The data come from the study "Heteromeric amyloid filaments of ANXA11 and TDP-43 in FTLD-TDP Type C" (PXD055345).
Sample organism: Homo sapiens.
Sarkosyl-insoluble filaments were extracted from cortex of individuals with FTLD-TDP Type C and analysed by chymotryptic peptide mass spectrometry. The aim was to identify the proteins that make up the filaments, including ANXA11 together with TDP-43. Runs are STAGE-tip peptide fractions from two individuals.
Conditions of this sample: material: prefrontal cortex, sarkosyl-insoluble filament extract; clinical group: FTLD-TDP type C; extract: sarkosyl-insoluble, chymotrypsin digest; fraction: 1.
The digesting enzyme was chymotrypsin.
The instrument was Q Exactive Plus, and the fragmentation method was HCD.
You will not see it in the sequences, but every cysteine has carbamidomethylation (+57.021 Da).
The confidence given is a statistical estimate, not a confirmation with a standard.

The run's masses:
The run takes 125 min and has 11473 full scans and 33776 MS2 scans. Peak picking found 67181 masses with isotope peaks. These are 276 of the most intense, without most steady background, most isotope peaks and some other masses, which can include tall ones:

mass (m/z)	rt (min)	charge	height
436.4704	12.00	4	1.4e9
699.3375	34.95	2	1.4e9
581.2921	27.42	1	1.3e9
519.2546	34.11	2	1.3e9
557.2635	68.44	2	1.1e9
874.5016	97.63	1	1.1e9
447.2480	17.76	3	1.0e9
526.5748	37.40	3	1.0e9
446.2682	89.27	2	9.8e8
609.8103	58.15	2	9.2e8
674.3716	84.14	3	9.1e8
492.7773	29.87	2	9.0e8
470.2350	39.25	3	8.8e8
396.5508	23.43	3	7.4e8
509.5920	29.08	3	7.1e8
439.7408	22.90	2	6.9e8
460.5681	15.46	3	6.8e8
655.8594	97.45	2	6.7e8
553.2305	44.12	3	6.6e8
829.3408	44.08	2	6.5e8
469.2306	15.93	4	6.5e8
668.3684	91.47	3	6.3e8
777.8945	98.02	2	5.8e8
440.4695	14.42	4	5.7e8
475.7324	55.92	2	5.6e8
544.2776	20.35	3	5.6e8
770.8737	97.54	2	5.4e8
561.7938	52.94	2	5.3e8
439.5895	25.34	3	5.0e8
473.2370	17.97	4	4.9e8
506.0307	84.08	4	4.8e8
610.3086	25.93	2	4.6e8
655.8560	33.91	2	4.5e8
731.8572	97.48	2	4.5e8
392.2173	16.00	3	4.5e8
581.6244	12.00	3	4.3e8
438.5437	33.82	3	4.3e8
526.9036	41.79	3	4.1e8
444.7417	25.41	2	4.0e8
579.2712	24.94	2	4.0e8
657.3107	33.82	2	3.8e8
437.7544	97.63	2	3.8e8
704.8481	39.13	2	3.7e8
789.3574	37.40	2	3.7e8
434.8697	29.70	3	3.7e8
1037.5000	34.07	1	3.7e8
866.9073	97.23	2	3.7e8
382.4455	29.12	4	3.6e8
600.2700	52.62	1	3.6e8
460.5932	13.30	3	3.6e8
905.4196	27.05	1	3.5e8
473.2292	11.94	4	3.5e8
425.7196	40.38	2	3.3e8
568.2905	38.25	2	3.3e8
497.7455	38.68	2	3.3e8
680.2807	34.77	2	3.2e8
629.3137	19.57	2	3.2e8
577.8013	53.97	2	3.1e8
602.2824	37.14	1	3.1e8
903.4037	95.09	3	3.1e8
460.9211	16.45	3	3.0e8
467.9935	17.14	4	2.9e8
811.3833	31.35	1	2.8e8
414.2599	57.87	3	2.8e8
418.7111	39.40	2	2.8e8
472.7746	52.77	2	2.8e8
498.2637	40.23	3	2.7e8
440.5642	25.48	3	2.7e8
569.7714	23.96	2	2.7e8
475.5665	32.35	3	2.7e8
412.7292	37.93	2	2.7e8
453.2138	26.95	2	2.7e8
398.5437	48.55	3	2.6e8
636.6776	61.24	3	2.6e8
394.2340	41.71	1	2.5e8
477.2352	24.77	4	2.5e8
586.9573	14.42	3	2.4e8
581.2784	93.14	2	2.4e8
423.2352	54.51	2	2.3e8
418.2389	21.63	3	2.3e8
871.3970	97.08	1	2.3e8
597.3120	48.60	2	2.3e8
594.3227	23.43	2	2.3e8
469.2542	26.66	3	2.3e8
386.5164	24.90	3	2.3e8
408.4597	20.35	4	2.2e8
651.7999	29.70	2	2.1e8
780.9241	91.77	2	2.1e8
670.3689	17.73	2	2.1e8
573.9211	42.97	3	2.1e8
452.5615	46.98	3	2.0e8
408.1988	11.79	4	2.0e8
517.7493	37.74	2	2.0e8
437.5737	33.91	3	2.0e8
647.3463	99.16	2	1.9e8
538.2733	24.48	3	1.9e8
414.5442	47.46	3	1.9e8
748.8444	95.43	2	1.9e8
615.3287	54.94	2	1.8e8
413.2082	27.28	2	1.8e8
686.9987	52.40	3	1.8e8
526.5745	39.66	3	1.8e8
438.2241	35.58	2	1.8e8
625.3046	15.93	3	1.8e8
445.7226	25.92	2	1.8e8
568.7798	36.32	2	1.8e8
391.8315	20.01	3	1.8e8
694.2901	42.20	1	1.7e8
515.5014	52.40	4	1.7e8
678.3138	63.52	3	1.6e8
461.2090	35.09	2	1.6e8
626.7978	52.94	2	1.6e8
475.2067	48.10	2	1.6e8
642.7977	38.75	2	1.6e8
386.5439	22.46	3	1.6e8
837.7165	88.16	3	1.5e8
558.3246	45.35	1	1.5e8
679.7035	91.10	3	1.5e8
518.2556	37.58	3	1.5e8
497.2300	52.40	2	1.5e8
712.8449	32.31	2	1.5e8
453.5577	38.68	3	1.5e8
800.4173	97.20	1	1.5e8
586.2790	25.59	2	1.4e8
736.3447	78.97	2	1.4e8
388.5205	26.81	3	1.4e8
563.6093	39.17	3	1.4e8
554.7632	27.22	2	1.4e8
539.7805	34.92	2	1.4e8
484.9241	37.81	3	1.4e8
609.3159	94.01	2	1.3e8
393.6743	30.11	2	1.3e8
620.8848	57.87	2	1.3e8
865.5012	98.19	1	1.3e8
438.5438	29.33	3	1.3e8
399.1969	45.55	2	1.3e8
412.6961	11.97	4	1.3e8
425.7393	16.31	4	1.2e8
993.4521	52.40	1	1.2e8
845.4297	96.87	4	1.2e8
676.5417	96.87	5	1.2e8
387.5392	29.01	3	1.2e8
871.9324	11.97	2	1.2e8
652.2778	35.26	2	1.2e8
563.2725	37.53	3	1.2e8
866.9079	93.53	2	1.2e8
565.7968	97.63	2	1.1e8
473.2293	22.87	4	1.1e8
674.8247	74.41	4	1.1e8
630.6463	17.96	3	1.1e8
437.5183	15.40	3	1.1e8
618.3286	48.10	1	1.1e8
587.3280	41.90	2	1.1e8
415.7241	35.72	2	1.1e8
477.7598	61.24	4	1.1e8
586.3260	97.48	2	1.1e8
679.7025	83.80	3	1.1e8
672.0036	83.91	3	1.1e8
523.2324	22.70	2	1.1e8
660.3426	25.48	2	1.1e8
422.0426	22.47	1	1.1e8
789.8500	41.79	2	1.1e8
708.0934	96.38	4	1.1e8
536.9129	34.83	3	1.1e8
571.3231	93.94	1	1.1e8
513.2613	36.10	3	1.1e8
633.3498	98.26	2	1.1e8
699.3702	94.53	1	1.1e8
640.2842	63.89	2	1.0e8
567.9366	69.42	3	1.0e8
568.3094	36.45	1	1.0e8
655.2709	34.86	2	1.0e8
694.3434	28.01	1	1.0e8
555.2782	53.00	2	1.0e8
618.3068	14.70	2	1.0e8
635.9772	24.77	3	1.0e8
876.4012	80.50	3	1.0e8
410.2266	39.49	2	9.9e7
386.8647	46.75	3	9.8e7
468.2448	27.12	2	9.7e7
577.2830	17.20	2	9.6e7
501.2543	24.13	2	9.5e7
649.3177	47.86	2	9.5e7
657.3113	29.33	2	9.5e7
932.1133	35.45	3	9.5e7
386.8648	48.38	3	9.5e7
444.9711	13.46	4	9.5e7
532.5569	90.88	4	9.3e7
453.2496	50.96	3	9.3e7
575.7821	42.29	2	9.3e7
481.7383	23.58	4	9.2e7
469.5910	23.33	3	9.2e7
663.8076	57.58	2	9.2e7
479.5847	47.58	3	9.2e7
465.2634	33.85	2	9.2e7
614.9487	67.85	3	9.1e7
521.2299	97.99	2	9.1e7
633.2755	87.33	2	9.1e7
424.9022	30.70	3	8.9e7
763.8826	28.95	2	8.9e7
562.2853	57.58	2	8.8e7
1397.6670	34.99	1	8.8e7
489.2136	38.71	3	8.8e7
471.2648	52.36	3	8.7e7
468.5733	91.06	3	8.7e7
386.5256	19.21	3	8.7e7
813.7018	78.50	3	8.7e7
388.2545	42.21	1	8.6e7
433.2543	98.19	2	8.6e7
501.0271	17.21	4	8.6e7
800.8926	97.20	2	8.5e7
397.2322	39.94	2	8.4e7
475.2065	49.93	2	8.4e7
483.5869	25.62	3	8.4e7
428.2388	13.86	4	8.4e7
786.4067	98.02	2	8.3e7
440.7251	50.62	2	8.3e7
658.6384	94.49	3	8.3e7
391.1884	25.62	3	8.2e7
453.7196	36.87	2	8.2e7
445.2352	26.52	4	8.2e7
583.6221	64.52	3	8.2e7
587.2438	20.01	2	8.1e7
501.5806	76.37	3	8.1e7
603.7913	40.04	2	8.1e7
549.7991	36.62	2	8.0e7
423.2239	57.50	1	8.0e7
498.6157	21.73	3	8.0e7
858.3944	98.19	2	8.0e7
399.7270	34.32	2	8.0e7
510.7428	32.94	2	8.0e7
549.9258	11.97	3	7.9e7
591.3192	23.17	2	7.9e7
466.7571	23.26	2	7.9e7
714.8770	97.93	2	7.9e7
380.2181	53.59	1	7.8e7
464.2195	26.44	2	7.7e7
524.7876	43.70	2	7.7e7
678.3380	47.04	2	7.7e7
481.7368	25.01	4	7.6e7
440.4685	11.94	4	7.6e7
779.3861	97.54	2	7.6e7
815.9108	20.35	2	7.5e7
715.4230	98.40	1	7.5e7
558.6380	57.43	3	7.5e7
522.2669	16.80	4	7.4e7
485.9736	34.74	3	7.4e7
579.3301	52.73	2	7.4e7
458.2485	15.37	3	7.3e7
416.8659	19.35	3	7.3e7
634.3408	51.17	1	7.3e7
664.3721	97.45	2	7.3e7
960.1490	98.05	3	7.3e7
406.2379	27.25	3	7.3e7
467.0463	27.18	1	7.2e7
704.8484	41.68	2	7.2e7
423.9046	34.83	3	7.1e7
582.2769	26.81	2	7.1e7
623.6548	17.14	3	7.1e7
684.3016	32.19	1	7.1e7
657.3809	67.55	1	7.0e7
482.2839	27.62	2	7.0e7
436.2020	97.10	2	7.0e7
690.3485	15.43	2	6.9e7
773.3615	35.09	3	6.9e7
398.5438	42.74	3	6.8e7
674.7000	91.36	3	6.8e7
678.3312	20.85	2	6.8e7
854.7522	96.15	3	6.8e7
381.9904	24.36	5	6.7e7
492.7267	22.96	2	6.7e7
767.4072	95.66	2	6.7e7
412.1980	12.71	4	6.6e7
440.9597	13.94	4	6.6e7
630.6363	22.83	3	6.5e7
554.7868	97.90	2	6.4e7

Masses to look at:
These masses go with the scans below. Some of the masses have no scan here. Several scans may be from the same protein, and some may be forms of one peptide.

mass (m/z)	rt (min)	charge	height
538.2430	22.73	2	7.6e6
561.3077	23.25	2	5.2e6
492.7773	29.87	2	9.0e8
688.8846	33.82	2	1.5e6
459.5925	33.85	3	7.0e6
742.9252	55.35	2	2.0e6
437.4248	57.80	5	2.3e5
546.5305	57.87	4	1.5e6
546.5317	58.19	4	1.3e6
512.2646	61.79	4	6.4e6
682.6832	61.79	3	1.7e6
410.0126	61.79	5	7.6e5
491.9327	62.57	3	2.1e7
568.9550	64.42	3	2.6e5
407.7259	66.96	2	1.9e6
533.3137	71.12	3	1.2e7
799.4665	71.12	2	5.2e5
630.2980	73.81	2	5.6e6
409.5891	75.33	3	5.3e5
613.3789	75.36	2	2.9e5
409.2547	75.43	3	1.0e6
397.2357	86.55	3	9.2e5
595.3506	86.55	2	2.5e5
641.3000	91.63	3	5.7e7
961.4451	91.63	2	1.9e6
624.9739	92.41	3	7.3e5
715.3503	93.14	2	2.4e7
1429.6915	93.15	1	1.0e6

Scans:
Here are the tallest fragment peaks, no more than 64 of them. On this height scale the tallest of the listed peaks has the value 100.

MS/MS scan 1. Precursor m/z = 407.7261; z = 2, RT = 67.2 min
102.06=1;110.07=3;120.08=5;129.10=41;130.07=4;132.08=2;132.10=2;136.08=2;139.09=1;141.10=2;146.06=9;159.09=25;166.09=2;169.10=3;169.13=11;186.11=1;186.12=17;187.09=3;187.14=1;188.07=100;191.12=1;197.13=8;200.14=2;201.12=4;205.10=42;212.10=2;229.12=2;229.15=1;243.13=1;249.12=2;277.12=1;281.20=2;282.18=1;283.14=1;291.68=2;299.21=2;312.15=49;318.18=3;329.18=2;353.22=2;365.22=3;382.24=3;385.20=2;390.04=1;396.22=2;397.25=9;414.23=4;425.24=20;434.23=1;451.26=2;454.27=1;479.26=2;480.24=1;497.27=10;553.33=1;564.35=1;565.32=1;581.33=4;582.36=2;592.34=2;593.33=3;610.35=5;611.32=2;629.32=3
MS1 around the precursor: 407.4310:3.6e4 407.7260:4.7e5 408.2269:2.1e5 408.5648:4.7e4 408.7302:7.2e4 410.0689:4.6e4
Ions assigned: 205.10 y1 +W; 318.18 y2 +I; 629.32 y5 +PVD; 186.12 b2 +GK; 382.24 b4 +PV; 497.27 b5 +D; 610.35 b6 +I; 187.09 y1-H2O; 611.32 y5-H2O; 169.10 b2-NH3; 365.22 b4-NH3; 479.26 b5-H2O; 480.24 b5-NH3; 592.34 b6-H2O; 593.33 b6-NH3; 582.36 a6; 312.15 internal-PVD; 425.24 internal-PVDI; 159.09 imm W
Ranking:
1. GKPVDIW, probability 35%
2. GKPVDLW, probability 35%
These differ only by I and L, which have the same mass.
From: Calcium/calmodulin-dependent protein kinase type II subunit alpha (CAMK2A, Q9UQM7) (or a close relative), if the peptide is right

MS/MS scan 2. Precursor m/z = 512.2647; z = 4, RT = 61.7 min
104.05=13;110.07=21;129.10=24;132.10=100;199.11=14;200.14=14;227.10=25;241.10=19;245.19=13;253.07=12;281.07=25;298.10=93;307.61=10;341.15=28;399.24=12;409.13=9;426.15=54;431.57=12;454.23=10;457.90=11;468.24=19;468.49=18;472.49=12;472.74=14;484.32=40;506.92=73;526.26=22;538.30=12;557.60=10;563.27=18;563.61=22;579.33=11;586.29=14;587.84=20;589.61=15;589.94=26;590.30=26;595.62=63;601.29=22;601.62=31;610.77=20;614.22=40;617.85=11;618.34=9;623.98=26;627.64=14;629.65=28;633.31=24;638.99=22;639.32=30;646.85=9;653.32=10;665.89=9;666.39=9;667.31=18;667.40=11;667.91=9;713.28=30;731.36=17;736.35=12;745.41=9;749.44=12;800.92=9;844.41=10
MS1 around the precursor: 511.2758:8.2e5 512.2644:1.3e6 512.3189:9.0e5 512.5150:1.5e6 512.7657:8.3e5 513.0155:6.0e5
Ions assigned: 132.10 y1 +L; 245.19 y2 +L; 617.85 y10^2+; 298.10 b2 +CH; 426.15 b3 +Q; 614.22 b5 +MG; 307.61 b5^2+; 713.28 b6 +V; 610.77 b10^2+; 667.31 b11^2+ +L; 731.36 b12^2+ +K; 844.41 b14^2+ +PE; 563.27 b14^3+; 601.29 b15^3+ +N; 638.99 b16^3+ +L; 409.13 b3-NH3; 341.15 internal-PEN; 454.23 internal-PENL; 104.05 imm M; 110.07 imm H; 563.61 b14^3+ isotope; 601.62 b15^3+ isotope; 639.32 b16^3+ isotope
Ranking:
1. CHQMGVVHRDLKPENLL, probability 99%
From: Calcium/calmodulin-dependent protein kinase type II subunit alpha (CAMK2A, Q9UQM7) (or a close relative)

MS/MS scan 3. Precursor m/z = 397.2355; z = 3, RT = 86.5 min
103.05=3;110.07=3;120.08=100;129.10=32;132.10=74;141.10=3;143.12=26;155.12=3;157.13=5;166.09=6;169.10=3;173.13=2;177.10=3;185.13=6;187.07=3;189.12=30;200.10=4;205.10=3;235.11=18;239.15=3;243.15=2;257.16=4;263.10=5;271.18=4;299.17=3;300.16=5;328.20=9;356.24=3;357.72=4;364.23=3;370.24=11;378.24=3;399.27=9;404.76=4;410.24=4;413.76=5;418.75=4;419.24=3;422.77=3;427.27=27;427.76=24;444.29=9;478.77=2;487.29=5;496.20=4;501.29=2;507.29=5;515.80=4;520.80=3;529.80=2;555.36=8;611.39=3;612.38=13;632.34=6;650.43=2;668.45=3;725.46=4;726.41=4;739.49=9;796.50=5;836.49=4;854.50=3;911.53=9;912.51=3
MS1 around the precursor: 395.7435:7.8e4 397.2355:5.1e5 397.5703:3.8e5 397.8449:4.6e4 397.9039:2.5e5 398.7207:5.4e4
Ions assigned: 132.10 y1 +L; 189.12 y2 +G; 257.16 b3 +KGA; 328.20 b4 +A; 427.27 b5 +V; 555.36 b6 +K; 668.45 b7 +L; 739.49 b8 +A; 370.24 b8^2+; 854.50 b9 +D; 427.76 b9^2+; 501.29 b10^2+ +F; 529.80 b11^2+ +G; 169.10 b2-NH3; 239.15 b3-H2O; 120.08 b3-H2O^2+; 410.24 b5-NH3; 650.43 b7-H2O; 836.49 b9-H2O; 418.75 b9-H2O^2+; 419.24 b9-NH3^2+; 520.80 b11-H2O^2+; 399.27 a5; 157.13 internal-LA-CO; 177.10 internal-FG-CO; 185.13 internal-LA; 187.07 internal-AD; 200.10 internal-GAA; 205.10 internal-FG; 235.11 internal-DF-CO; 263.10 internal-DF; 299.17 internal-GAAV; 300.16 internal-LAD
Ranking:
1. KGAAVKLADFGL, probability 99%
From: Calcium/calmodulin-dependent protein kinase type II subunit alpha (CAMK2A, Q9UQM7) (or a close relative)

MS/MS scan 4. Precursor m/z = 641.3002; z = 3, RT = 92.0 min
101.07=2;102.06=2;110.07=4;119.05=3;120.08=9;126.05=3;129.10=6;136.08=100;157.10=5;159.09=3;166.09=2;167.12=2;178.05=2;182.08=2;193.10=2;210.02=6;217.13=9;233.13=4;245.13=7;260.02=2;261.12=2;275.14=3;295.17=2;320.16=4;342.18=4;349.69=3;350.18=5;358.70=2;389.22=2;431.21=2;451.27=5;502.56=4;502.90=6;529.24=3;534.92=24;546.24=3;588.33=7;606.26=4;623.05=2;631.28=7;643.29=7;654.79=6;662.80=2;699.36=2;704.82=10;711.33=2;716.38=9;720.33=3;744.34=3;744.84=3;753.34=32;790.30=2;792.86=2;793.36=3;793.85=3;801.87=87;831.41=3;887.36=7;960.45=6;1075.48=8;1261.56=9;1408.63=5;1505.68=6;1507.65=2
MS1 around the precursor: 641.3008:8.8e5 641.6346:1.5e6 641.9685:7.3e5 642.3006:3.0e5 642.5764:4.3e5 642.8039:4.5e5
Ions assigned: 182.08 y1 +Y; 295.17 y2 +L; 451.27 y3 +R; 588.33 y4 +H; 716.38 y5 +Q; 358.70 y5^2+; 831.41 y6 +D; 960.45 y7 +E; 1075.48 y8 +D; 1261.56 y9 +W; 631.28 y9^2+; 1408.63 y10 +F; 704.82 y10^2+; 1505.68 y11 +P; 753.34 y11^2+; 801.87 y12^2+ +P; 534.92 y12^3+; 157.10 b2 +VG; 320.16 b3 +Y; 699.36 y5-NH3; 350.18 y5-NH3^2+; 529.24 y8-H2O^2+; 744.34 y11-H2O^2+; 792.86 y12-H2O^2+; 793.36 y12-NH3^2+; 129.10 a2; 217.13 internal-PF-CO; 233.13 internal-YP-CO; 245.13 internal-PF; 261.12 internal-YP; 342.18 internal-PPF; 431.21 internal-PFW; 546.24 internal-PFWD; 643.29 internal-PPFWD; 101.07 imm Q; 102.06 imm E; 110.07 imm H; 120.08 imm F; 136.08 imm Y; 159.09 imm W; 744.84 y11-H2O^2+ isotope
Ranking:
1. VGYPPFWDEDQHRLY, probability 99%
From: Calcium/calmodulin-dependent protein kinase type II subunit alpha (CAMK2A, Q9UQM7) (or a close relative)

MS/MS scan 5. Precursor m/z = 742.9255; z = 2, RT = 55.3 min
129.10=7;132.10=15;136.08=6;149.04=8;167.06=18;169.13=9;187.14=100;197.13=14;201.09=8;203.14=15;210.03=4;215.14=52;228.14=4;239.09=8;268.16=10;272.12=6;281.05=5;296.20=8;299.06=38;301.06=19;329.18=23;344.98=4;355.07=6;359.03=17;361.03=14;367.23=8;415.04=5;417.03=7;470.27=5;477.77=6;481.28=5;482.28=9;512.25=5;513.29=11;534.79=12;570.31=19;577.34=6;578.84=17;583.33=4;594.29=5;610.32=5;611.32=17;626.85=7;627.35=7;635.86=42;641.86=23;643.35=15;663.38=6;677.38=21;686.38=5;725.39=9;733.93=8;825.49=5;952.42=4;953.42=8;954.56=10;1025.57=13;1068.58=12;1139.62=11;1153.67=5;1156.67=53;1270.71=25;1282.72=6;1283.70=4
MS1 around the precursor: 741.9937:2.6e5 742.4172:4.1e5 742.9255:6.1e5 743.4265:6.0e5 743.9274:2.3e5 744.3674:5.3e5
Ions assigned: 132.10 y1 +L; 203.14 y2 +A; 1156.67 y11; 578.84 y11^2+; 1270.71 y12 +N; 635.86 y12^2+; 215.14 b2 +TI; 329.18 b3 +N; 1153.67 b11; 577.34 b11^2+; 641.86 b12^2+ +E; 677.38 b13^2+ +A; 626.85 y12-H2O^2+; 627.35 y12-NH3^2+; 197.13 b2-H2O; 187.14 a2; 201.09 internal-EA; 228.14 internal-IN
Ranking:
1. TINPAKRITASEAL, probability 45%
2. TINPSKRITAAEAL, probability 40%
More than one peptide fits the precursor and some of the fragments.
From: Calcium/calmodulin-dependent protein kinase type II subunit delta (CAMK2D, Q13557), if the peptide is right

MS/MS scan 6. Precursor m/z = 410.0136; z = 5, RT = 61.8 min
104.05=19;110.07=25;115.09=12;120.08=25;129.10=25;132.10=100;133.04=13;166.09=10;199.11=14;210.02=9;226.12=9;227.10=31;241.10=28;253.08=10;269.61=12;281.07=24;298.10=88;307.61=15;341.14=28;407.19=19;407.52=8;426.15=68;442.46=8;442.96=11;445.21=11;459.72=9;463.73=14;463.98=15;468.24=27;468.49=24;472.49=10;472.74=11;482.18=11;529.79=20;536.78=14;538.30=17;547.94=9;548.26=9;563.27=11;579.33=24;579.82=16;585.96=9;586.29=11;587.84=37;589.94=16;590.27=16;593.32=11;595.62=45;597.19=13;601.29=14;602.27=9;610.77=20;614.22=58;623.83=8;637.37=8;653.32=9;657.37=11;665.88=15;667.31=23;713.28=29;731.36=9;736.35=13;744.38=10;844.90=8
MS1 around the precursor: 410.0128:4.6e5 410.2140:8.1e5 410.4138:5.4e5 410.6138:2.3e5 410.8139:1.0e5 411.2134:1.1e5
The same neutral mass as scan 2, at another charge and at about the same time. Shared peaks include that scan's b5^2+, b6, b10^2+, b11^2+, b12^2+, b14^3+, b15^3+ and y1.
Ions assigned: 132.10 y1 +L; 298.10 b2 +CH; 426.15 b3 +Q; 614.22 b5 +MG; 307.61 b5^2+; 713.28 b6 +V; 610.77 b10^2+; 407.52 b10^3+; 667.31 b11^2+ +L; 445.21 b11^3+; 731.36 b12^2+ +K; 563.27 b14^3+ +PE; 601.29 b15^3+ +N; 597.19 b5-NH3; 133.04 a1; 199.11 internal-PE-CO; 227.10 internal-PE; 341.14 internal-PEN; 104.05 imm M; 110.07 imm H
Ranking:
1. CHQMGVVHRDLKPENLL, probability 99%
From: Calcium/calmodulin-dependent protein kinase type II subunit alpha (CAMK2A, Q9UQM7) (or a close relative)

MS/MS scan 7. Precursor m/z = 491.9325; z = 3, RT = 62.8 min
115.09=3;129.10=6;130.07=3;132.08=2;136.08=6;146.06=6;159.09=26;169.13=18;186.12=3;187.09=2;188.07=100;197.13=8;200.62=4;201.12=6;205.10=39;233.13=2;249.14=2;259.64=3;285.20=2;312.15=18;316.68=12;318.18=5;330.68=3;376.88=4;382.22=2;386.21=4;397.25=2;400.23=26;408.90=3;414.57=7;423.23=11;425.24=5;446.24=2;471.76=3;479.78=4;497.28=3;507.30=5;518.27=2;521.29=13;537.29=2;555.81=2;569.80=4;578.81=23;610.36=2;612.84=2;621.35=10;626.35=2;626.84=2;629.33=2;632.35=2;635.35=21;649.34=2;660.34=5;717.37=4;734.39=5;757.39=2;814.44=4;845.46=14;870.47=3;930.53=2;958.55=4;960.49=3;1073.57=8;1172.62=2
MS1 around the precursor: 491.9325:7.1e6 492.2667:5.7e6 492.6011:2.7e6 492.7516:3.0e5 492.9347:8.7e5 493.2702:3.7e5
Ions assigned: 205.10 y1 +W; 318.18 y2 +I; 629.33 y5 +PVD; 814.44 y7 +GK; 285.20 b2 +RK; 400.23 b3 +D; 200.62 b3^2+; 249.14 b4^2+ +P; 660.34 b5 +Y; 330.68 b5^2+; 717.37 b6 +G; 845.46 b7 +K; 423.23 b7^2+; 471.76 b8^2+ +P; 521.29 b9^2+ +V; 578.81 b10^2+ +D; 635.35 b11^2+ +I; 187.09 y1-H2O; 960.49 y8-NH3; 382.22 b3-H2O; 569.80 b10-H2O^2+; 626.35 b11-H2O^2+; 626.84 b11-NH3^2+; 632.35 a5; 169.13 internal-PV-CO; 186.12 internal-GK; 197.13 internal-PV; 312.15 internal-PVD; 425.24 internal-PVDI; 446.24 internal-PYGK; 136.08 imm Y; 159.09 imm W
Ranking:
1. RKDPYGKPVDIW, probability 50%
2. RKDPYGKPVDLW, probability 50%
These differ only by I and L, which have the same mass.
From: Calcium/calmodulin-dependent protein kinase type II subunit alpha (CAMK2A, Q9UQM7) (or a close relative)

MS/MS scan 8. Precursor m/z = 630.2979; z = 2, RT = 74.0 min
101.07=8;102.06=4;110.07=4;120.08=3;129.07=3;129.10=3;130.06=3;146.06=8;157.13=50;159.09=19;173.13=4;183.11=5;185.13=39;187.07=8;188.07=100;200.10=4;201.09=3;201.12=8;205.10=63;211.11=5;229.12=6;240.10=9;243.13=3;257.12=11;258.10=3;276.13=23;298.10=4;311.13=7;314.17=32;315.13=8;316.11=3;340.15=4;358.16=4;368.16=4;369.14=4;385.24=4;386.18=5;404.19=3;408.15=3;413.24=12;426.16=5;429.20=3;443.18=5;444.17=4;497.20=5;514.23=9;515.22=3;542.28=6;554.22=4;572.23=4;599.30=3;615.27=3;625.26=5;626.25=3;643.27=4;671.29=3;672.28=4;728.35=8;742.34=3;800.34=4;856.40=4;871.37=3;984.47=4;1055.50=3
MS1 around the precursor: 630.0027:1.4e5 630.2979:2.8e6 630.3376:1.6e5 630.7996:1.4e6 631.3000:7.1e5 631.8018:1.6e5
Ions assigned: 205.10 y1 +W; 276.13 y2 +A; 404.19 y3 +Q; 185.13 b2 +AI; 314.17 b3 +E; 413.24 b4 +V; 542.28 b5 +E; 599.30 b6 +G; 728.35 b7 +E; 856.40 b8 +Q; 984.47 b9 +Q; 1055.50 b10 +A; 386.18 y3-H2O; 515.22 y4-NH3; 157.13 a2; 385.24 a4; 187.07 internal-EG; 200.10 internal-QA; 201.12 internal-EV-CO; 211.11 internal-EV-H2O; 229.12 internal-EV; 243.13 internal-IE; 257.12 internal-QQ; 298.10 internal-EGE-H2O; 315.13 internal-GEQ; 316.11 internal-EGE; 340.15 internal-EVE-H2O; 358.16 internal-EVE; 444.17 internal-EGEQ; 101.07 imm Q; 102.06 imm E; 159.09 imm W
Ranking:
1. AIEVEGEQQAW, probability 99%
From: Calcium/calmodulin-dependent protein kinase type II subunit alpha (CAMK2A, Q9UQM7)

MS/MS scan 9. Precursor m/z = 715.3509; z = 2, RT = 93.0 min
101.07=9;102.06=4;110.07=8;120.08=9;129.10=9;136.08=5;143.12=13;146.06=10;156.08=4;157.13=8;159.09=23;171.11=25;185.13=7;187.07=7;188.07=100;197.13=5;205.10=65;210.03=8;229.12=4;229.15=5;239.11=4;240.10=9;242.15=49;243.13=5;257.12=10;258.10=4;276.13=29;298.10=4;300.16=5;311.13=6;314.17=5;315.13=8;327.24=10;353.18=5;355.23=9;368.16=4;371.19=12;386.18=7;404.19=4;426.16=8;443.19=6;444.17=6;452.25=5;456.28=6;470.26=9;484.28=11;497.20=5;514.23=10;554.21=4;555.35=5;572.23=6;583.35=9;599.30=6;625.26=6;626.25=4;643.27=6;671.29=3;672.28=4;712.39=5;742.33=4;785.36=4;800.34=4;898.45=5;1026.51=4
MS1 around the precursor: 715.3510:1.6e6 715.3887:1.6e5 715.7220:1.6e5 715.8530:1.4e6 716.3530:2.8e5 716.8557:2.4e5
Compared with scan 8, this peptide measures about 170.11 Da heavier. The peaks in common include scan 8's y1, y2 and y3. Shifted by that mass: that scan's b2 to 355.23 (b4 here), b3 to 484.28 (b5 here), b4 to 583.35 (b6 here), b5 to 712.39 (b7 here), b7 to 898.45 (b9 here).
Ions assigned: 205.10 y1 +W; 276.13 y2 +A; 404.19 y3 +Q; 171.11 b2 +GL; 242.15 b3 +A; 355.23 b4 +I; 484.28 b5 +E; 583.35 b6 +V; 712.39 b7 +E; 898.45 b9 +GE; 1026.51 b10 +Q; 386.18 y3-H2O; 143.12 a2; 327.24 a4; 456.28 a5; 555.35 a6; 314.17 internal-AIE; 315.13 internal-GEQ; 443.19 internal-GEQQ; 444.17 internal-EGEQ; 101.07 imm Q; 102.06 imm E; 159.09 imm W
Ranking:
1. GLAIEVEGEQQAW, probability 99%
From: Calcium/calmodulin-dependent protein kinase type II subunit alpha (CAMK2A, Q9UQM7)

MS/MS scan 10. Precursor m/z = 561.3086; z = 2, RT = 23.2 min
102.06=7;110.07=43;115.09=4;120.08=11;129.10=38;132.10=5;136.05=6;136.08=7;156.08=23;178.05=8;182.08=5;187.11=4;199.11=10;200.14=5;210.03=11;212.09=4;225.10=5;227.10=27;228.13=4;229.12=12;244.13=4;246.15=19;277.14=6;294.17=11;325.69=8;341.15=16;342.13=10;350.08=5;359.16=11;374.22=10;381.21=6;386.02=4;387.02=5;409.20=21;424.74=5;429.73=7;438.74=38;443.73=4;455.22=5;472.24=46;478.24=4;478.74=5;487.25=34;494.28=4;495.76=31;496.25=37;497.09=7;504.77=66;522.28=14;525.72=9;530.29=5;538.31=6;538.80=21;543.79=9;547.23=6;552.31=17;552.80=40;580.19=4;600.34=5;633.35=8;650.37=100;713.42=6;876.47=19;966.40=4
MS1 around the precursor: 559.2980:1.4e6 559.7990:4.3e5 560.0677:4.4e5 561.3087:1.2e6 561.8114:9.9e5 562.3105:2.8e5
Ions assigned: 132.10 y1 +L; 246.15 y2 +N; 472.24 y4 +PE; 600.34 y5 +K; 713.42 y6 +L; 294.17 b2 +HR; 409.20 b3 +D; 522.28 b4 +L; 650.37 b5 +K; 325.69 b5^2+; 374.22 b6^2+ +P; 876.47 b7 +E; 438.74 b7^2+; 495.76 b8^2+ +N; 228.13 y2-H2O; 229.12 y2-NH3; 455.22 y4-NH3; 277.14 b2-NH3; 633.35 b5-NH3; 429.73 b7-H2O^2+; 487.25 b8-NH3^2+; 494.28 a4; 552.31 precursor-H2O^2+; 552.80 precursor-NH3^2+; 199.11 internal-PE-CO; 227.10 internal-PE; 341.15 internal-PEN; 102.06 imm E; 110.07 imm H
Ranking:
1. HRDLKPENL, probability 40%
2. HRDIKPENI, probability 40%
3. HRDIKPENL, probability 15%
4. HRDLKPENI, probability 5%
These differ only by I and L, which have the same mass.
From: Calcium/calmodulin-dependent protein kinase type II subunit alpha (CAMK2A, Q9UQM7) (or a close relative)

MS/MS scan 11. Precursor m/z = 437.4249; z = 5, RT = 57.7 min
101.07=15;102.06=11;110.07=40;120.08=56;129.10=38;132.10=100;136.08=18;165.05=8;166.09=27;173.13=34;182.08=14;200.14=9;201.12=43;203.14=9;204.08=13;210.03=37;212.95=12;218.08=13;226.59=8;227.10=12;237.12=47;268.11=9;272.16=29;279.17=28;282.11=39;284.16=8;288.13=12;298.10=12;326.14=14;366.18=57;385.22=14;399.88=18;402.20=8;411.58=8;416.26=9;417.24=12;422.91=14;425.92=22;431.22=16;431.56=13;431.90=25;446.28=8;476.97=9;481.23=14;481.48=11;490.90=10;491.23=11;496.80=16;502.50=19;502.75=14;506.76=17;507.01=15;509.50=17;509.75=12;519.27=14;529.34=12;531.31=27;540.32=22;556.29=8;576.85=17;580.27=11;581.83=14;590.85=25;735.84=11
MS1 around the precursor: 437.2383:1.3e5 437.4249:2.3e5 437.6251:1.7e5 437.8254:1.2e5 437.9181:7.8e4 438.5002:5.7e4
Compared with scan 6, this peptide measures about 137.06 Da heavier. Recurring here: scan 6's y1. Moved by the same mass, divided by the ion's charge: that scan's b11^2+ to 735.84 (b12^2+ here), b11^3+ to 490.90 (b12^3+ here).
Ions assigned: 132.10 y1 +L; 298.10 b2 +HC; 218.08 b3^2+ +H; 282.11 b4^2+ +Q; 735.84 b12^2+; 490.90 b12^3+; 101.07 imm Q; 102.06 imm E; 110.07 imm H; 491.23 b12^3+ isotope
Ranking:
1. HCHQMGVVHRDLKPENLL, probability 90%
From: Calcium/calmodulin-dependent protein kinase type II subunit alpha (CAMK2A, Q9UQM7) (or a close relative)

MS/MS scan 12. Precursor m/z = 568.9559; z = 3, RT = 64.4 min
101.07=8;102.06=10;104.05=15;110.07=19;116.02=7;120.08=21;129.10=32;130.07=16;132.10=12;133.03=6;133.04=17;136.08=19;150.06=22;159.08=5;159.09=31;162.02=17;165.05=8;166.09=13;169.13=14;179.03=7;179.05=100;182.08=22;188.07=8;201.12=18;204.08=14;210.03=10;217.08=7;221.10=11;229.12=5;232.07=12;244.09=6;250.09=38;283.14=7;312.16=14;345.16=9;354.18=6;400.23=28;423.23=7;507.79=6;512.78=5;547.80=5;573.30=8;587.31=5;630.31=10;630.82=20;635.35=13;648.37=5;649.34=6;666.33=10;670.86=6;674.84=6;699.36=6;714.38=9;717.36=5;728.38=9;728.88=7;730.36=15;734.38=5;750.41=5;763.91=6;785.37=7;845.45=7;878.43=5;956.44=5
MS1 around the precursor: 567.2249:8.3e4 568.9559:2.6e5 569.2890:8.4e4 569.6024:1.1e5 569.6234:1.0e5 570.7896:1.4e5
Ions assigned: 179.05 y1 +C; 250.09 y2 +A; 400.23 b3 +RKD; 717.36 b6 +PYG; 845.45 b7 +K; 423.23 b7^2+; 635.35 b11^2+; 728.38 b12^2+ +W; 763.91 b13^2+ +A; 232.07 y2-H2O; 699.36 b6-H2O; 512.78 b9-NH3^2+; 312.16 internal-PVD; 133.04 imm C(cam); 136.08 imm Y; 159.09 imm W
Ranking:
1. RKDPYGKPVDIWAC, probability 45%
2. RKDPYGKPVDLWAC, probability 45%
These differ only by I and L, which have the same mass.
From: Calcium/calmodulin-dependent protein kinase type II subunit alpha (CAMK2A, Q9UQM7) (or a close relative)

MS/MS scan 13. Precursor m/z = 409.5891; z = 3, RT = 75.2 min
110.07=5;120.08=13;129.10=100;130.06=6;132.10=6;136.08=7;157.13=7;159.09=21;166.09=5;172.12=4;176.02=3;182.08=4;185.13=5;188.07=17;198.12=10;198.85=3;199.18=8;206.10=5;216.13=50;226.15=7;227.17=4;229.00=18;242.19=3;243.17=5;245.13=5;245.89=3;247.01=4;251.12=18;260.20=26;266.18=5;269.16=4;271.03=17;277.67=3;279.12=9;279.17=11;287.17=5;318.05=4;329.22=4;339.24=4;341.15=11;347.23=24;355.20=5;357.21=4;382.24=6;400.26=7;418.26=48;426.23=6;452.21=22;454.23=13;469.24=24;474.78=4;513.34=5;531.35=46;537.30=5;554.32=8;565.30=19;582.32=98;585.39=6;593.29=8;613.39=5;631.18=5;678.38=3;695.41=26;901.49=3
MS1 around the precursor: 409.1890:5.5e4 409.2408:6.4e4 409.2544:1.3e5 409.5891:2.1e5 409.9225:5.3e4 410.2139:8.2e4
Ions assigned: 132.10 y1 +L; 260.20 y2 +K; 347.23 y3 +S; 418.26 y4 +A; 531.35 y5 +L; 266.18 y5^2+; 226.15 b2 +KP; 355.20 b3 +E; 469.24 b4 +N; 582.32 b5 +L; 695.41 b6 +L; 242.19 y2-H2O; 243.17 y2-NH3; 329.22 y3-H2O; 400.26 y4-H2O; 513.34 y5-H2O; 452.21 b4-NH3; 565.30 b5-NH3; 678.38 b6-NH3; 554.32 a5; 157.13 internal-LA-CO; 185.13 internal-LA; 198.12 internal-SK-H2O; 199.18 internal-LL-CO; 216.13 internal-SK; 227.17 internal-LL; 269.16 internal-ASK-H2O; 287.17 internal-ASK; 341.15 internal-PEN; 454.23 internal-PENL
Ranking:
1. KPENLLLASKL at M+1, probability 99%
From: Calcium/calmodulin-dependent protein kinase type II subunit alpha (CAMK2A, Q9UQM7)

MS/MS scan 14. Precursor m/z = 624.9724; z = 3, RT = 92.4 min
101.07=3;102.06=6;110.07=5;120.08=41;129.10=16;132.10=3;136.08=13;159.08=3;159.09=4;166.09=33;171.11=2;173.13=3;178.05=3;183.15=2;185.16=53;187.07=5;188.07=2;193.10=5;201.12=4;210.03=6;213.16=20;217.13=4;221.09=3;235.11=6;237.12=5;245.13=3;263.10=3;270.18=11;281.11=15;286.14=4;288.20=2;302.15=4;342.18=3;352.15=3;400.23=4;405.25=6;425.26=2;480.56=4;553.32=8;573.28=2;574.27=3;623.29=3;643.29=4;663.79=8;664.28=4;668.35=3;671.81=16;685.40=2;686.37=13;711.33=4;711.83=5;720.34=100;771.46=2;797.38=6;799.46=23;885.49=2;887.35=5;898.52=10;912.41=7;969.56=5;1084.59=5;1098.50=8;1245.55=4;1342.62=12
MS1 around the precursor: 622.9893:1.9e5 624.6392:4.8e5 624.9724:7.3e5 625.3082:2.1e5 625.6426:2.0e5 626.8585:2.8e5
Ions assigned: 132.10 y1 +L; 288.20 y2 +R; 425.26 y3 +H; 553.32 y4 +Q; 668.35 y5 +D; 797.38 y6 +E; 912.41 y7 +D; 1098.50 y8 +W; 1245.55 y9 +F; 623.29 y9^2+; 1342.62 y10 +P; 671.81 y10^2+; 720.34 y11^2+ +P; 213.16 b2 +LV; 270.18 b3 +G; 711.33 y11-H2O^2+; 711.83 y11-NH3^2+; 185.16 a2; 193.10 internal-GY-CO; 217.13 internal-PF-CO; 221.09 internal-GY; 245.13 internal-PF; 342.18 internal-PPF; 643.29 internal-PPFWD; 101.07 imm Q; 102.06 imm E; 110.07 imm H; 120.08 imm F; 136.08 imm Y; 159.09 imm W
Ranking:
1. LVGYPPFWDEDQHRL at M+1, probability 99%
From: Calcium/calmodulin-dependent protein kinase type II subunit alpha (CAMK2A, Q9UQM7) (or a close relative)

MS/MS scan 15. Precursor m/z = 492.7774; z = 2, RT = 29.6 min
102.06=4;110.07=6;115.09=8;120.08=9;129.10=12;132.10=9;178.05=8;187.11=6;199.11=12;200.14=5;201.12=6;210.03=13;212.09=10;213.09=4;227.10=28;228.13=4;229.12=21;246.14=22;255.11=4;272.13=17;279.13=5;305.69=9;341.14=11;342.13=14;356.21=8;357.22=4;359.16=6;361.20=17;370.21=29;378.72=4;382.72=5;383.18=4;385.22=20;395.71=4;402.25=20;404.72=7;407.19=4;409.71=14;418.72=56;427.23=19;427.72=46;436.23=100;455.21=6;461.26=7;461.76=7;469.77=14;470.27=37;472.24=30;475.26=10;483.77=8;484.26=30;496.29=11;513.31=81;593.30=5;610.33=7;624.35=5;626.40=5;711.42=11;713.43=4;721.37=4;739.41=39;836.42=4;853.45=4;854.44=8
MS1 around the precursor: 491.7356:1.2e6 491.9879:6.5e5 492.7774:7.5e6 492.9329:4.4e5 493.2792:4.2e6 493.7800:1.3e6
Ions assigned: 132.10 y1 +L; 246.14 y2 +N; 472.24 y4 +PE; 272.13 b2 +RD; 385.22 b3 +L; 513.31 b4 +K; 305.69 b5^2+ +P; 739.41 b6 +E; 370.21 b6^2+; 853.45 b7 +N; 427.23 b7^2+; 228.13 y2-H2O; 229.12 y2-NH3; 455.21 y4-NH3; 255.11 b2-NH3; 496.29 b4-NH3; 361.20 b6-H2O^2+; 418.72 b7-NH3^2+; 357.22 a3; 711.42 a6; 483.77 precursor-H2O^2+; 484.26 precursor-NH3^2+; 199.11 internal-PE-CO; 227.10 internal-PE; 341.14 internal-PEN; 102.06 imm E
Ranking:
1. RDLKPENL, probability 35%
2. RDIKPENI, probability 35%
3. RDLKPENI, probability 15%
4. RDIKPENL, probability 15%
These differ only by I and L, which have the same mass.
From: Calcium/calmodulin-dependent protein kinase type II subunit alpha (CAMK2A, Q9UQM7) (or a close relative)

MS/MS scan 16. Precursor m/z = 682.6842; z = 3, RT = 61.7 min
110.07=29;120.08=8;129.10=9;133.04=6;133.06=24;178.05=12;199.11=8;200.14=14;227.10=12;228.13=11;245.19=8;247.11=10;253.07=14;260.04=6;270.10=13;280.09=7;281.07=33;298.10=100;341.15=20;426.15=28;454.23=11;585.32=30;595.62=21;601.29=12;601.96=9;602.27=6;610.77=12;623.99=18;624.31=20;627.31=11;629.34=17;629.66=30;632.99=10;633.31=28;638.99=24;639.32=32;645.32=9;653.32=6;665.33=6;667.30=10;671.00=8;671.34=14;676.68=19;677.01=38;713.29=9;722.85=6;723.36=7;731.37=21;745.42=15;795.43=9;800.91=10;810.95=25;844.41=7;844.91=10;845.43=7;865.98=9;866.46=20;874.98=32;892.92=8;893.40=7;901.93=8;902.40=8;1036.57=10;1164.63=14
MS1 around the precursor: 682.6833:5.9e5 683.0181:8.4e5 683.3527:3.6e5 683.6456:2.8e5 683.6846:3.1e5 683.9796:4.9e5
Same neutral mass as scan 6, at another charge and at about the same time. The peaks in common include that scan's b2, b3, b6, b10^2+ and b12^2+.
Ions assigned: 245.19 y2 +LL; 585.32 y5 +PEN; 745.42 y13^2+; 810.95 y14^2+ +M; 874.98 y15^2+ +Q; 629.34 y16^3+ +H; 298.10 b2 +CH; 426.15 b3 +Q; 713.29 b6 +MGV; 610.77 b10^2+; 731.37 b12^2+ +LK; 844.41 b14^2+ +PE; 865.98 y15-H2O^2+; 866.46 y15-NH3^2+; 280.09 b2-H2O; 722.85 b12-NH3^2+; 892.92 b15-NH3^2+; 133.04 a1; 270.10 a2; 676.68 precursor-H2O^3+; 677.01 precursor-NH3^3+; 199.11 internal-PE-CO; 200.14 internal-NL-CO; 227.10 internal-PE; 228.13 internal-NL; 341.15 internal-PEN; 454.23 internal-PENL; 110.07 imm H; 723.36 b12-NH3^2+ isotope; 844.91 b14^2+ isotope
Ranking:
1. CHQMGVVHRDLKPENLL, probability 99%
From: Calcium/calmodulin-dependent protein kinase type II subunit alpha (CAMK2A, Q9UQM7) (or a close relative)

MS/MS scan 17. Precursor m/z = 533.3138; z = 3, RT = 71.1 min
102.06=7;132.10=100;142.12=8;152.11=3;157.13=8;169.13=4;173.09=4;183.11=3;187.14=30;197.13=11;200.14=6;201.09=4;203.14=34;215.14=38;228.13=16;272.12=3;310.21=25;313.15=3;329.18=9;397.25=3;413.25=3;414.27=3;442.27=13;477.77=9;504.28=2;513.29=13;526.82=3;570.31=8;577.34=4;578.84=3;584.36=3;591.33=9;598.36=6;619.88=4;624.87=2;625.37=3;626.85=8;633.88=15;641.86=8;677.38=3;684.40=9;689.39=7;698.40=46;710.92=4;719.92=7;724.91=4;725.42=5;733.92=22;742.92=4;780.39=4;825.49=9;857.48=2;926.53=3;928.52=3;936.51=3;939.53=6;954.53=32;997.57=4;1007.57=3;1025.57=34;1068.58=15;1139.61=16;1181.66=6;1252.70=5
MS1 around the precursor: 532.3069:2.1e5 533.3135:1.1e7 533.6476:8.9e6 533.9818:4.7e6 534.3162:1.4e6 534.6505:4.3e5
Ions assigned: 132.10 y1 +L; 203.14 y2 +A; 578.84 y11^2+; 742.92 y14^2+ +TIN; 215.14 b2 +LT; 442.27 b4 +IN; 598.36 b11^2+; 633.88 b12^2+ +A; 698.40 b13^2+ +E; 733.92 b14^2+ +A; 1252.70 y12-H2O; 626.85 y12-H2O^2+; 197.13 b2-H2O; 310.21 b3-H2O; 624.87 b12-H2O^2+; 625.37 b12-NH3^2+; 689.39 b13-H2O^2+; 724.91 b14-H2O^2+; 187.14 a2; 414.27 a4; 173.09 internal-TA; 200.14 internal-IN-CO; 201.09 internal-AE; 228.13 internal-IN; 272.12 internal-AAE; 329.18 internal-TIN; 102.06 imm E; 725.42 b14-H2O^2+ isotope
Ranking:
1. LTINPSKRITAAEAL, probability 99%
From: Calcium/calmodulin-dependent protein kinase type II subunit alpha (CAMK2A, Q9UQM7)

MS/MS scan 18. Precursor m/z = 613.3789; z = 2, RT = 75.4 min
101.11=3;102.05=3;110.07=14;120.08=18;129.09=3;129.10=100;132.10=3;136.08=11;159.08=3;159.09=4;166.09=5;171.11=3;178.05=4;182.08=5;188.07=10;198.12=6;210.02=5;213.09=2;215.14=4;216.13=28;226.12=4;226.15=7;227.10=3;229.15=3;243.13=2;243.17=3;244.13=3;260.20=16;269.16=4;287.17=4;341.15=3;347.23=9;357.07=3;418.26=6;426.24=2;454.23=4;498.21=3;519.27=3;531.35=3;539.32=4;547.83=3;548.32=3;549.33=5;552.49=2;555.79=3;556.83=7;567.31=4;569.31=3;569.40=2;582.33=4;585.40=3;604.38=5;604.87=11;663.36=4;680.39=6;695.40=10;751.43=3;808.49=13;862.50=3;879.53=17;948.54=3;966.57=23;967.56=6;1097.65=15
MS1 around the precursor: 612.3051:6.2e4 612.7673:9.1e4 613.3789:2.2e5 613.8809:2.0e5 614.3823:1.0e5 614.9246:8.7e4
Ions assigned: 132.10 y1 +L; 260.20 y2 +K; 347.23 y3 +S; 418.26 y4 +A; 531.35 y5 +L; 1097.65 y10; 549.33 y10^2+; 226.15 b2 +KP; 582.33 b5 +ENL; 695.40 b6 +L; 808.49 b7 +L; 879.53 b8 +A; 966.57 b9 +S; 547.83 b10^2+ +K; 243.17 y2-NH3; 862.50 b8-NH3; 948.54 b9-H2O; 539.32 b10-NH3^2+; 101.11 a1; 604.38 precursor-H2O^2+; 604.87 precursor-NH3^2+; 269.16 internal-ASK-H2O; 287.17 internal-ASK; 341.15 internal-PEN; 454.23 internal-PENL; 102.05 imm E
Ranking:
1. KPENLLLASKL, probability 99%
From: Calcium/calmodulin-dependent protein kinase type II subunit alpha (CAMK2A, Q9UQM7)

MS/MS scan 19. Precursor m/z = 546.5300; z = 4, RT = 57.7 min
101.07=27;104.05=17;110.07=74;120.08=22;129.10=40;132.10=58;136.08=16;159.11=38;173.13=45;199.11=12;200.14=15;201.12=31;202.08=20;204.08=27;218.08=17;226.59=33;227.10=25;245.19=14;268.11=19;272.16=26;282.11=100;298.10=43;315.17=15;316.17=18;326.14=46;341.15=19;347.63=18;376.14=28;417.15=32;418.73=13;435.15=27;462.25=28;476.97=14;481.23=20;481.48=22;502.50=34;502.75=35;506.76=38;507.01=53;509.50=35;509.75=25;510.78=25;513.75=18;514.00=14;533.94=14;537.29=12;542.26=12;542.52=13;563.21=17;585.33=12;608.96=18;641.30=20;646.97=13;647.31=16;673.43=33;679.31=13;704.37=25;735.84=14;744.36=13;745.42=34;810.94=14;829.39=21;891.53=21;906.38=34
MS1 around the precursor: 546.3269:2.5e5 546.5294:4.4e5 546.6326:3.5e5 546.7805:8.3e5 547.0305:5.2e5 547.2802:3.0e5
Same neutral mass as scan 11, in a different charge state and at about the same time. Shared peaks include that scan's b2, b3^2+, b4^2+, b12^2+ and y1.
Ions assigned: 132.10 y1 +L; 245.19 y2 +L; 585.33 y5 +PEN; 745.42 y13^2+; 810.94 y14^2+ +M; 298.10 b2 +HC; 435.15 b3 +H; 218.08 b3^2+; 563.21 b4 +Q; 282.11 b4^2+; 347.63 b5^2+ +M; 376.14 b6^2+ +G; 735.84 b12^2+; 608.96 b15^3+ +KPE; 646.97 b16^3+ +N; 417.15 b3-H2O; 341.15 internal-PEN; 101.07 imm Q; 104.05 imm M; 110.07 imm H; 647.31 b16^3+ isotope
Ranking:
1. HCHQMGVVHRDLKPENLL, probability 99%
From: Calcium/calmodulin-dependent protein kinase type II subunit alpha (CAMK2A, Q9UQM7) (or a close relative)

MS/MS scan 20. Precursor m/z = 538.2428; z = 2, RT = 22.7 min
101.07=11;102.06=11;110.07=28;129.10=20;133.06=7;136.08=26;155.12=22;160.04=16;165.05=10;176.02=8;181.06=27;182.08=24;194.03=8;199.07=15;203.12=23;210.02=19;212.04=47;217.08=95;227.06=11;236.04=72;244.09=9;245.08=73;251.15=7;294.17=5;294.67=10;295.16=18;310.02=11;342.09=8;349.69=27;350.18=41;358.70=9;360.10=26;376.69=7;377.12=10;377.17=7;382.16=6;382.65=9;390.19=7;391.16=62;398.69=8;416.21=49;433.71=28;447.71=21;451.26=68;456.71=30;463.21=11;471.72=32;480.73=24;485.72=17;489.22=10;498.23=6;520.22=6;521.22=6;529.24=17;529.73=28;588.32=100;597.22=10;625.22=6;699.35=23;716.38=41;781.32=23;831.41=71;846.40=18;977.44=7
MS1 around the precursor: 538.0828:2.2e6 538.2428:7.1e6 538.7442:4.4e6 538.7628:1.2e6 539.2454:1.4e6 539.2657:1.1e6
Compared with scan 4, the neutral mass is about 846.41 Da lighter. Shared peaks include scan 4's y1, y2, y3, y4, y5, y5^2+ and y6.
Ions assigned: 182.08 y1 +Y; 295.16 y2 +L; 451.26 y3 +R; 588.32 y4 +H; 294.67 y4^2+; 716.38 y5 +Q; 358.70 y5^2+; 831.41 y6 +D; 416.21 y6^2+; 480.73 y7^2+ +E; 245.08 b2 +DE; 360.10 b3 +D; 625.22 b5 +QH; 781.32 b6 +R; 391.16 b6^2+; 447.71 b7^2+ +L; 699.35 y5-NH3; 350.18 y5-NH3^2+; 471.72 y7-H2O^2+; 227.06 b2-H2O; 342.09 b3-H2O; 382.16 b6-H2O^2+; 382.65 b6-NH3^2+; 217.08 a2; 597.22 a5; 529.24 precursor-H2O^2+; 529.73 precursor-NH3^2+; 244.09 internal-DQ; 294.17 internal-HR; 101.07 imm Q; 102.06 imm E; 110.07 imm H; 136.08 imm Y
Ranking:
1. DEDQHRLY, probability 99%
From: Calcium/calmodulin-dependent protein kinase type II subunit alpha (CAMK2A, Q9UQM7) (or a close relative)

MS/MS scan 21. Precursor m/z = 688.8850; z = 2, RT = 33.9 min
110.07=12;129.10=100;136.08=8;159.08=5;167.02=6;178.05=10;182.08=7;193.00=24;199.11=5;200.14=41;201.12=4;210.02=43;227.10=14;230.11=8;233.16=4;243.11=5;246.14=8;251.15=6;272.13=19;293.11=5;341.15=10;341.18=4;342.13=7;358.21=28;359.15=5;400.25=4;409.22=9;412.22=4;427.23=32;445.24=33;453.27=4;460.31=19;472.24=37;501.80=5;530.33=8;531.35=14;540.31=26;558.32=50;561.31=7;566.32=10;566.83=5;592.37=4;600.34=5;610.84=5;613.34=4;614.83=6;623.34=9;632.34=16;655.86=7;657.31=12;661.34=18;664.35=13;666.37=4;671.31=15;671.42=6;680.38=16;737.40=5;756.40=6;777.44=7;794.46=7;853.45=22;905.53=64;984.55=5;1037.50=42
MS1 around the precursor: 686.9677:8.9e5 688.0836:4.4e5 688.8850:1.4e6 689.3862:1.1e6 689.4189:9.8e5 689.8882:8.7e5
Ions assigned: 246.14 y2 +NL; 472.24 y4 +PE; 600.34 y5 +K; 984.55 y8 +RDL; 561.31 y9^2+ +H; 610.84 y10^2+ +V; 664.35 b6; 777.44 b7 +L; 905.53 b8 +K; 453.27 b8^2+; 501.80 b9^2+ +P; 566.32 b10^2+ +E; 623.34 b11^2+ +N; 614.83 b11-NH3^2+; 129.10 a2; 680.38 precursor-NH3^2+; 341.15 internal-PEN; 110.07 imm H
Ranking:
1. GVVHRDLKPENL, probability 95%
2. GVVHRDLKPENI, probability 5%
These differ only by I and L, which have the same mass.
From: Calcium/calmodulin-dependent protein kinase type II subunit alpha (CAMK2A, Q9UQM7) (or a close relative)

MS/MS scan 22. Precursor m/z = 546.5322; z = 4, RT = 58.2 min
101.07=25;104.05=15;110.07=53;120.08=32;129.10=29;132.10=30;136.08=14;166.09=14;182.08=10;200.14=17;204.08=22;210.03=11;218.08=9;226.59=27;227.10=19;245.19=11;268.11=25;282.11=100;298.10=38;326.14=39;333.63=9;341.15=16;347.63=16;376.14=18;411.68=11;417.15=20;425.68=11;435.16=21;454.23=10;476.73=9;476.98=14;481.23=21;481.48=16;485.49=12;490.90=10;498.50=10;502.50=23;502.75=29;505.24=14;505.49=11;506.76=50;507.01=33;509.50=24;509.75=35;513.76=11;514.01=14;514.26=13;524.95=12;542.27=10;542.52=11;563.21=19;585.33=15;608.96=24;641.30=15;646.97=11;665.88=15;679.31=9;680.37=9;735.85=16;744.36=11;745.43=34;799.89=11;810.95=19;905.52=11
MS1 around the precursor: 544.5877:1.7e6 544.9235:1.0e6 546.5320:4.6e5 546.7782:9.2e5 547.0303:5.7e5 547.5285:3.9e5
The same precursor as scan 19. The peaks in common include scan 19's b12^2+, b15^3+, b16^3+, y1, y2, y5, y13^2+ and y14^2+.
Ions assigned: 132.10 y1 +L; 245.19 y2 +L; 585.33 y5 +PEN; 745.43 y13^2+; 810.95 y14^2+ +M; 298.10 b2 +HC; 435.16 b3 +H; 218.08 b3^2+; 563.21 b4 +Q; 282.11 b4^2+; 347.63 b5^2+ +M; 376.14 b6^2+ +G; 425.68 b7^2+ +V; 679.31 b11^2+; 735.85 b12^2+ +L; 490.90 b12^3+; 799.89 b13^2+ +K; 608.96 b15^3+ +PE; 646.97 b16^3+ +N; 417.15 b3-H2O; 542.27 precursor-NH3^4+; 227.10 internal-PE; 341.15 internal-PEN; 454.23 internal-PENL; 101.07 imm Q; 104.05 imm M; 110.07 imm H; 542.52 precursor-NH3^4+ isotope
Ranking:
1. HCHQMGVVHRDLKPENLL, probability 90%
From: Calcium/calmodulin-dependent protein kinase type II subunit alpha (CAMK2A, Q9UQM7) (or a close relative)

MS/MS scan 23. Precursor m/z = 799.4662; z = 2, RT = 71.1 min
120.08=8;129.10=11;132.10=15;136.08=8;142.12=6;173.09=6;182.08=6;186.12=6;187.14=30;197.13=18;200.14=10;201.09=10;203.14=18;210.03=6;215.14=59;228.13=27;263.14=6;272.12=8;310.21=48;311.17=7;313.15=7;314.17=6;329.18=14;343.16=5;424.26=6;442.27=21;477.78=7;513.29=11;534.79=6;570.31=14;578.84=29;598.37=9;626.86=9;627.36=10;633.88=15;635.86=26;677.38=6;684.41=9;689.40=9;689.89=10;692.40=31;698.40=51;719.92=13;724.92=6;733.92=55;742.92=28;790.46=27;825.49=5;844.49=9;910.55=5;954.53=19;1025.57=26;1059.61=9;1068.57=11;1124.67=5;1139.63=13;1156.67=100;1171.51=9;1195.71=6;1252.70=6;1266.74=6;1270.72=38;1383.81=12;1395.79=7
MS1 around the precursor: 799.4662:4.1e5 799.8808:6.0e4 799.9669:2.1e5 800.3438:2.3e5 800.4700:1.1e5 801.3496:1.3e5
The same neutral mass as scan 17, in a different charge state and at about the same time. Shared peaks include scan 17's b11^2+, b12^2+, b13^2+, b14^2+, y1, y2, y11^2+ and y14^2+.
Ions assigned: 132.10 y1 +L; 203.14 y2 +A; 844.49 y8; 1059.61 y10 +SK; 1156.67 y11 +P; 578.84 y11^2+; 1270.72 y12 +N; 635.86 y12^2+; 1383.81 y13 +I; 692.40 y13^2+; 742.92 y14^2+ +T; 215.14 b2 +LT; 442.27 b4 +IN; 910.55 b8; 1124.67 b10 +IT; 1195.71 b11 +A; 598.37 b11^2+; 633.88 b12^2+ +A; 1395.79 b13 +E; 698.40 b13^2+; 733.92 b14^2+ +A; 314.17 y3-H2O; 1252.70 y12-H2O; 626.86 y12-H2O^2+; 197.13 b2-H2O; 310.21 b3-H2O; 424.26 b4-H2O; 689.40 b13-H2O^2+; 689.89 b13-NH3^2+; 724.92 b14-H2O^2+; 187.14 a2; 790.46 precursor-H2O^2+; 173.09 internal-TA; 200.14 internal-IN-CO; 201.09 internal-AE; 228.13 internal-IN; 272.12 internal-AAE; 311.17 internal-TIN-H2O; 329.18 internal-TIN; 343.16 internal-AAEA; 627.36 y12-H2O^2+ isotope
Ranking:
1. LTINPSKRITAAEAL, probability 99%
From: Calcium/calmodulin-dependent protein kinase type II subunit alpha (CAMK2A, Q9UQM7)

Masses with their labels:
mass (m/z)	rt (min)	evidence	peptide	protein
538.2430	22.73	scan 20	DEDQHRLY	CAMK2A (or a close relative)
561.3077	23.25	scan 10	HRDLKPENL (I or L uncertain)	CAMK2A (or a close relative)
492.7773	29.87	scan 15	RDLKPENL (I or L uncertain)	CAMK2A (or a close relative)
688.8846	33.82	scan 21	GVVHRDLKPENL	CAMK2A (or a close relative)
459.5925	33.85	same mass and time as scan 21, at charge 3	GVVHRDLKPENL	CAMK2A (or a close relative)
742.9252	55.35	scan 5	TINPAKRITASEAL (only a guess)	CAMK2D, if the peptide is right
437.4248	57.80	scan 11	HCHQMGVVHRDLKPENLL	CAMK2A (or a close relative)
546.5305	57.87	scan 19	HCHQMGVVHRDLKPENLL	CAMK2A (or a close relative)
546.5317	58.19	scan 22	HCHQMGVVHRDLKPENLL	CAMK2A (or a close relative)
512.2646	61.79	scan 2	CHQMGVVHRDLKPENLL	CAMK2A (or a close relative)
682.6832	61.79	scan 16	CHQMGVVHRDLKPENLL	CAMK2A (or a close relative)
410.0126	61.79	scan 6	CHQMGVVHRDLKPENLL	CAMK2A (or a close relative)
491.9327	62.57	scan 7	RKDPYGKPVDIW (I or L uncertain)	CAMK2A (or a close relative)
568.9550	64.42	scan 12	RKDPYGKPVDIWAC (I or L uncertain)	CAMK2A (or a close relative)
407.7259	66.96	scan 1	GKPVDIW (only a guess)	CAMK2A (or a close relative), if the peptide is right
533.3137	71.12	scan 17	LTINPSKRITAAEAL	CAMK2A
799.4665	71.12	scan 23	LTINPSKRITAAEAL	CAMK2A
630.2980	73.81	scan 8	AIEVEGEQQAW	CAMK2A
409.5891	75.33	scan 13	KPENLLLASKL at M+1	CAMK2A
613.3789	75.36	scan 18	KPENLLLASKL	CAMK2A
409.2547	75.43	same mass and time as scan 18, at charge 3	KPENLLLASKL	CAMK2A
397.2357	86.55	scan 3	KGAAVKLADFGL	CAMK2A (or a close relative)
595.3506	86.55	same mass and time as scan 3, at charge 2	KGAAVKLADFGL	CAMK2A (or a close relative)
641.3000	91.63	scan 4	VGYPPFWDEDQHRLY	CAMK2A (or a close relative)
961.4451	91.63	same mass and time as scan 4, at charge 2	VGYPPFWDEDQHRLY	CAMK2A (or a close relative)
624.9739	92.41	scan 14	LVGYPPFWDEDQHRL at M+1	CAMK2A (or a close relative)
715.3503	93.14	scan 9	GLAIEVEGEQQAW	CAMK2A
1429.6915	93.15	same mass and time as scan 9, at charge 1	GLAIEVEGEQQAW	CAMK2A

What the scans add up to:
- Scans 2, 3, 4, 6, 7, 8, 9, 10, 11, 12, 13, 14, 15, 16, 17, 18, 19, 20, 21, 22 and 23: 15 peptides of Calcium/calmodulin-dependent protein kinase type II subunit alpha (CAMK2A, Q9UQM7). These scans cover residues 125-170, 186-199, 207-222 and 252-266 of its 478 residues. 11 of the peptides could also come from a close relative. Scan 1 may belong here too.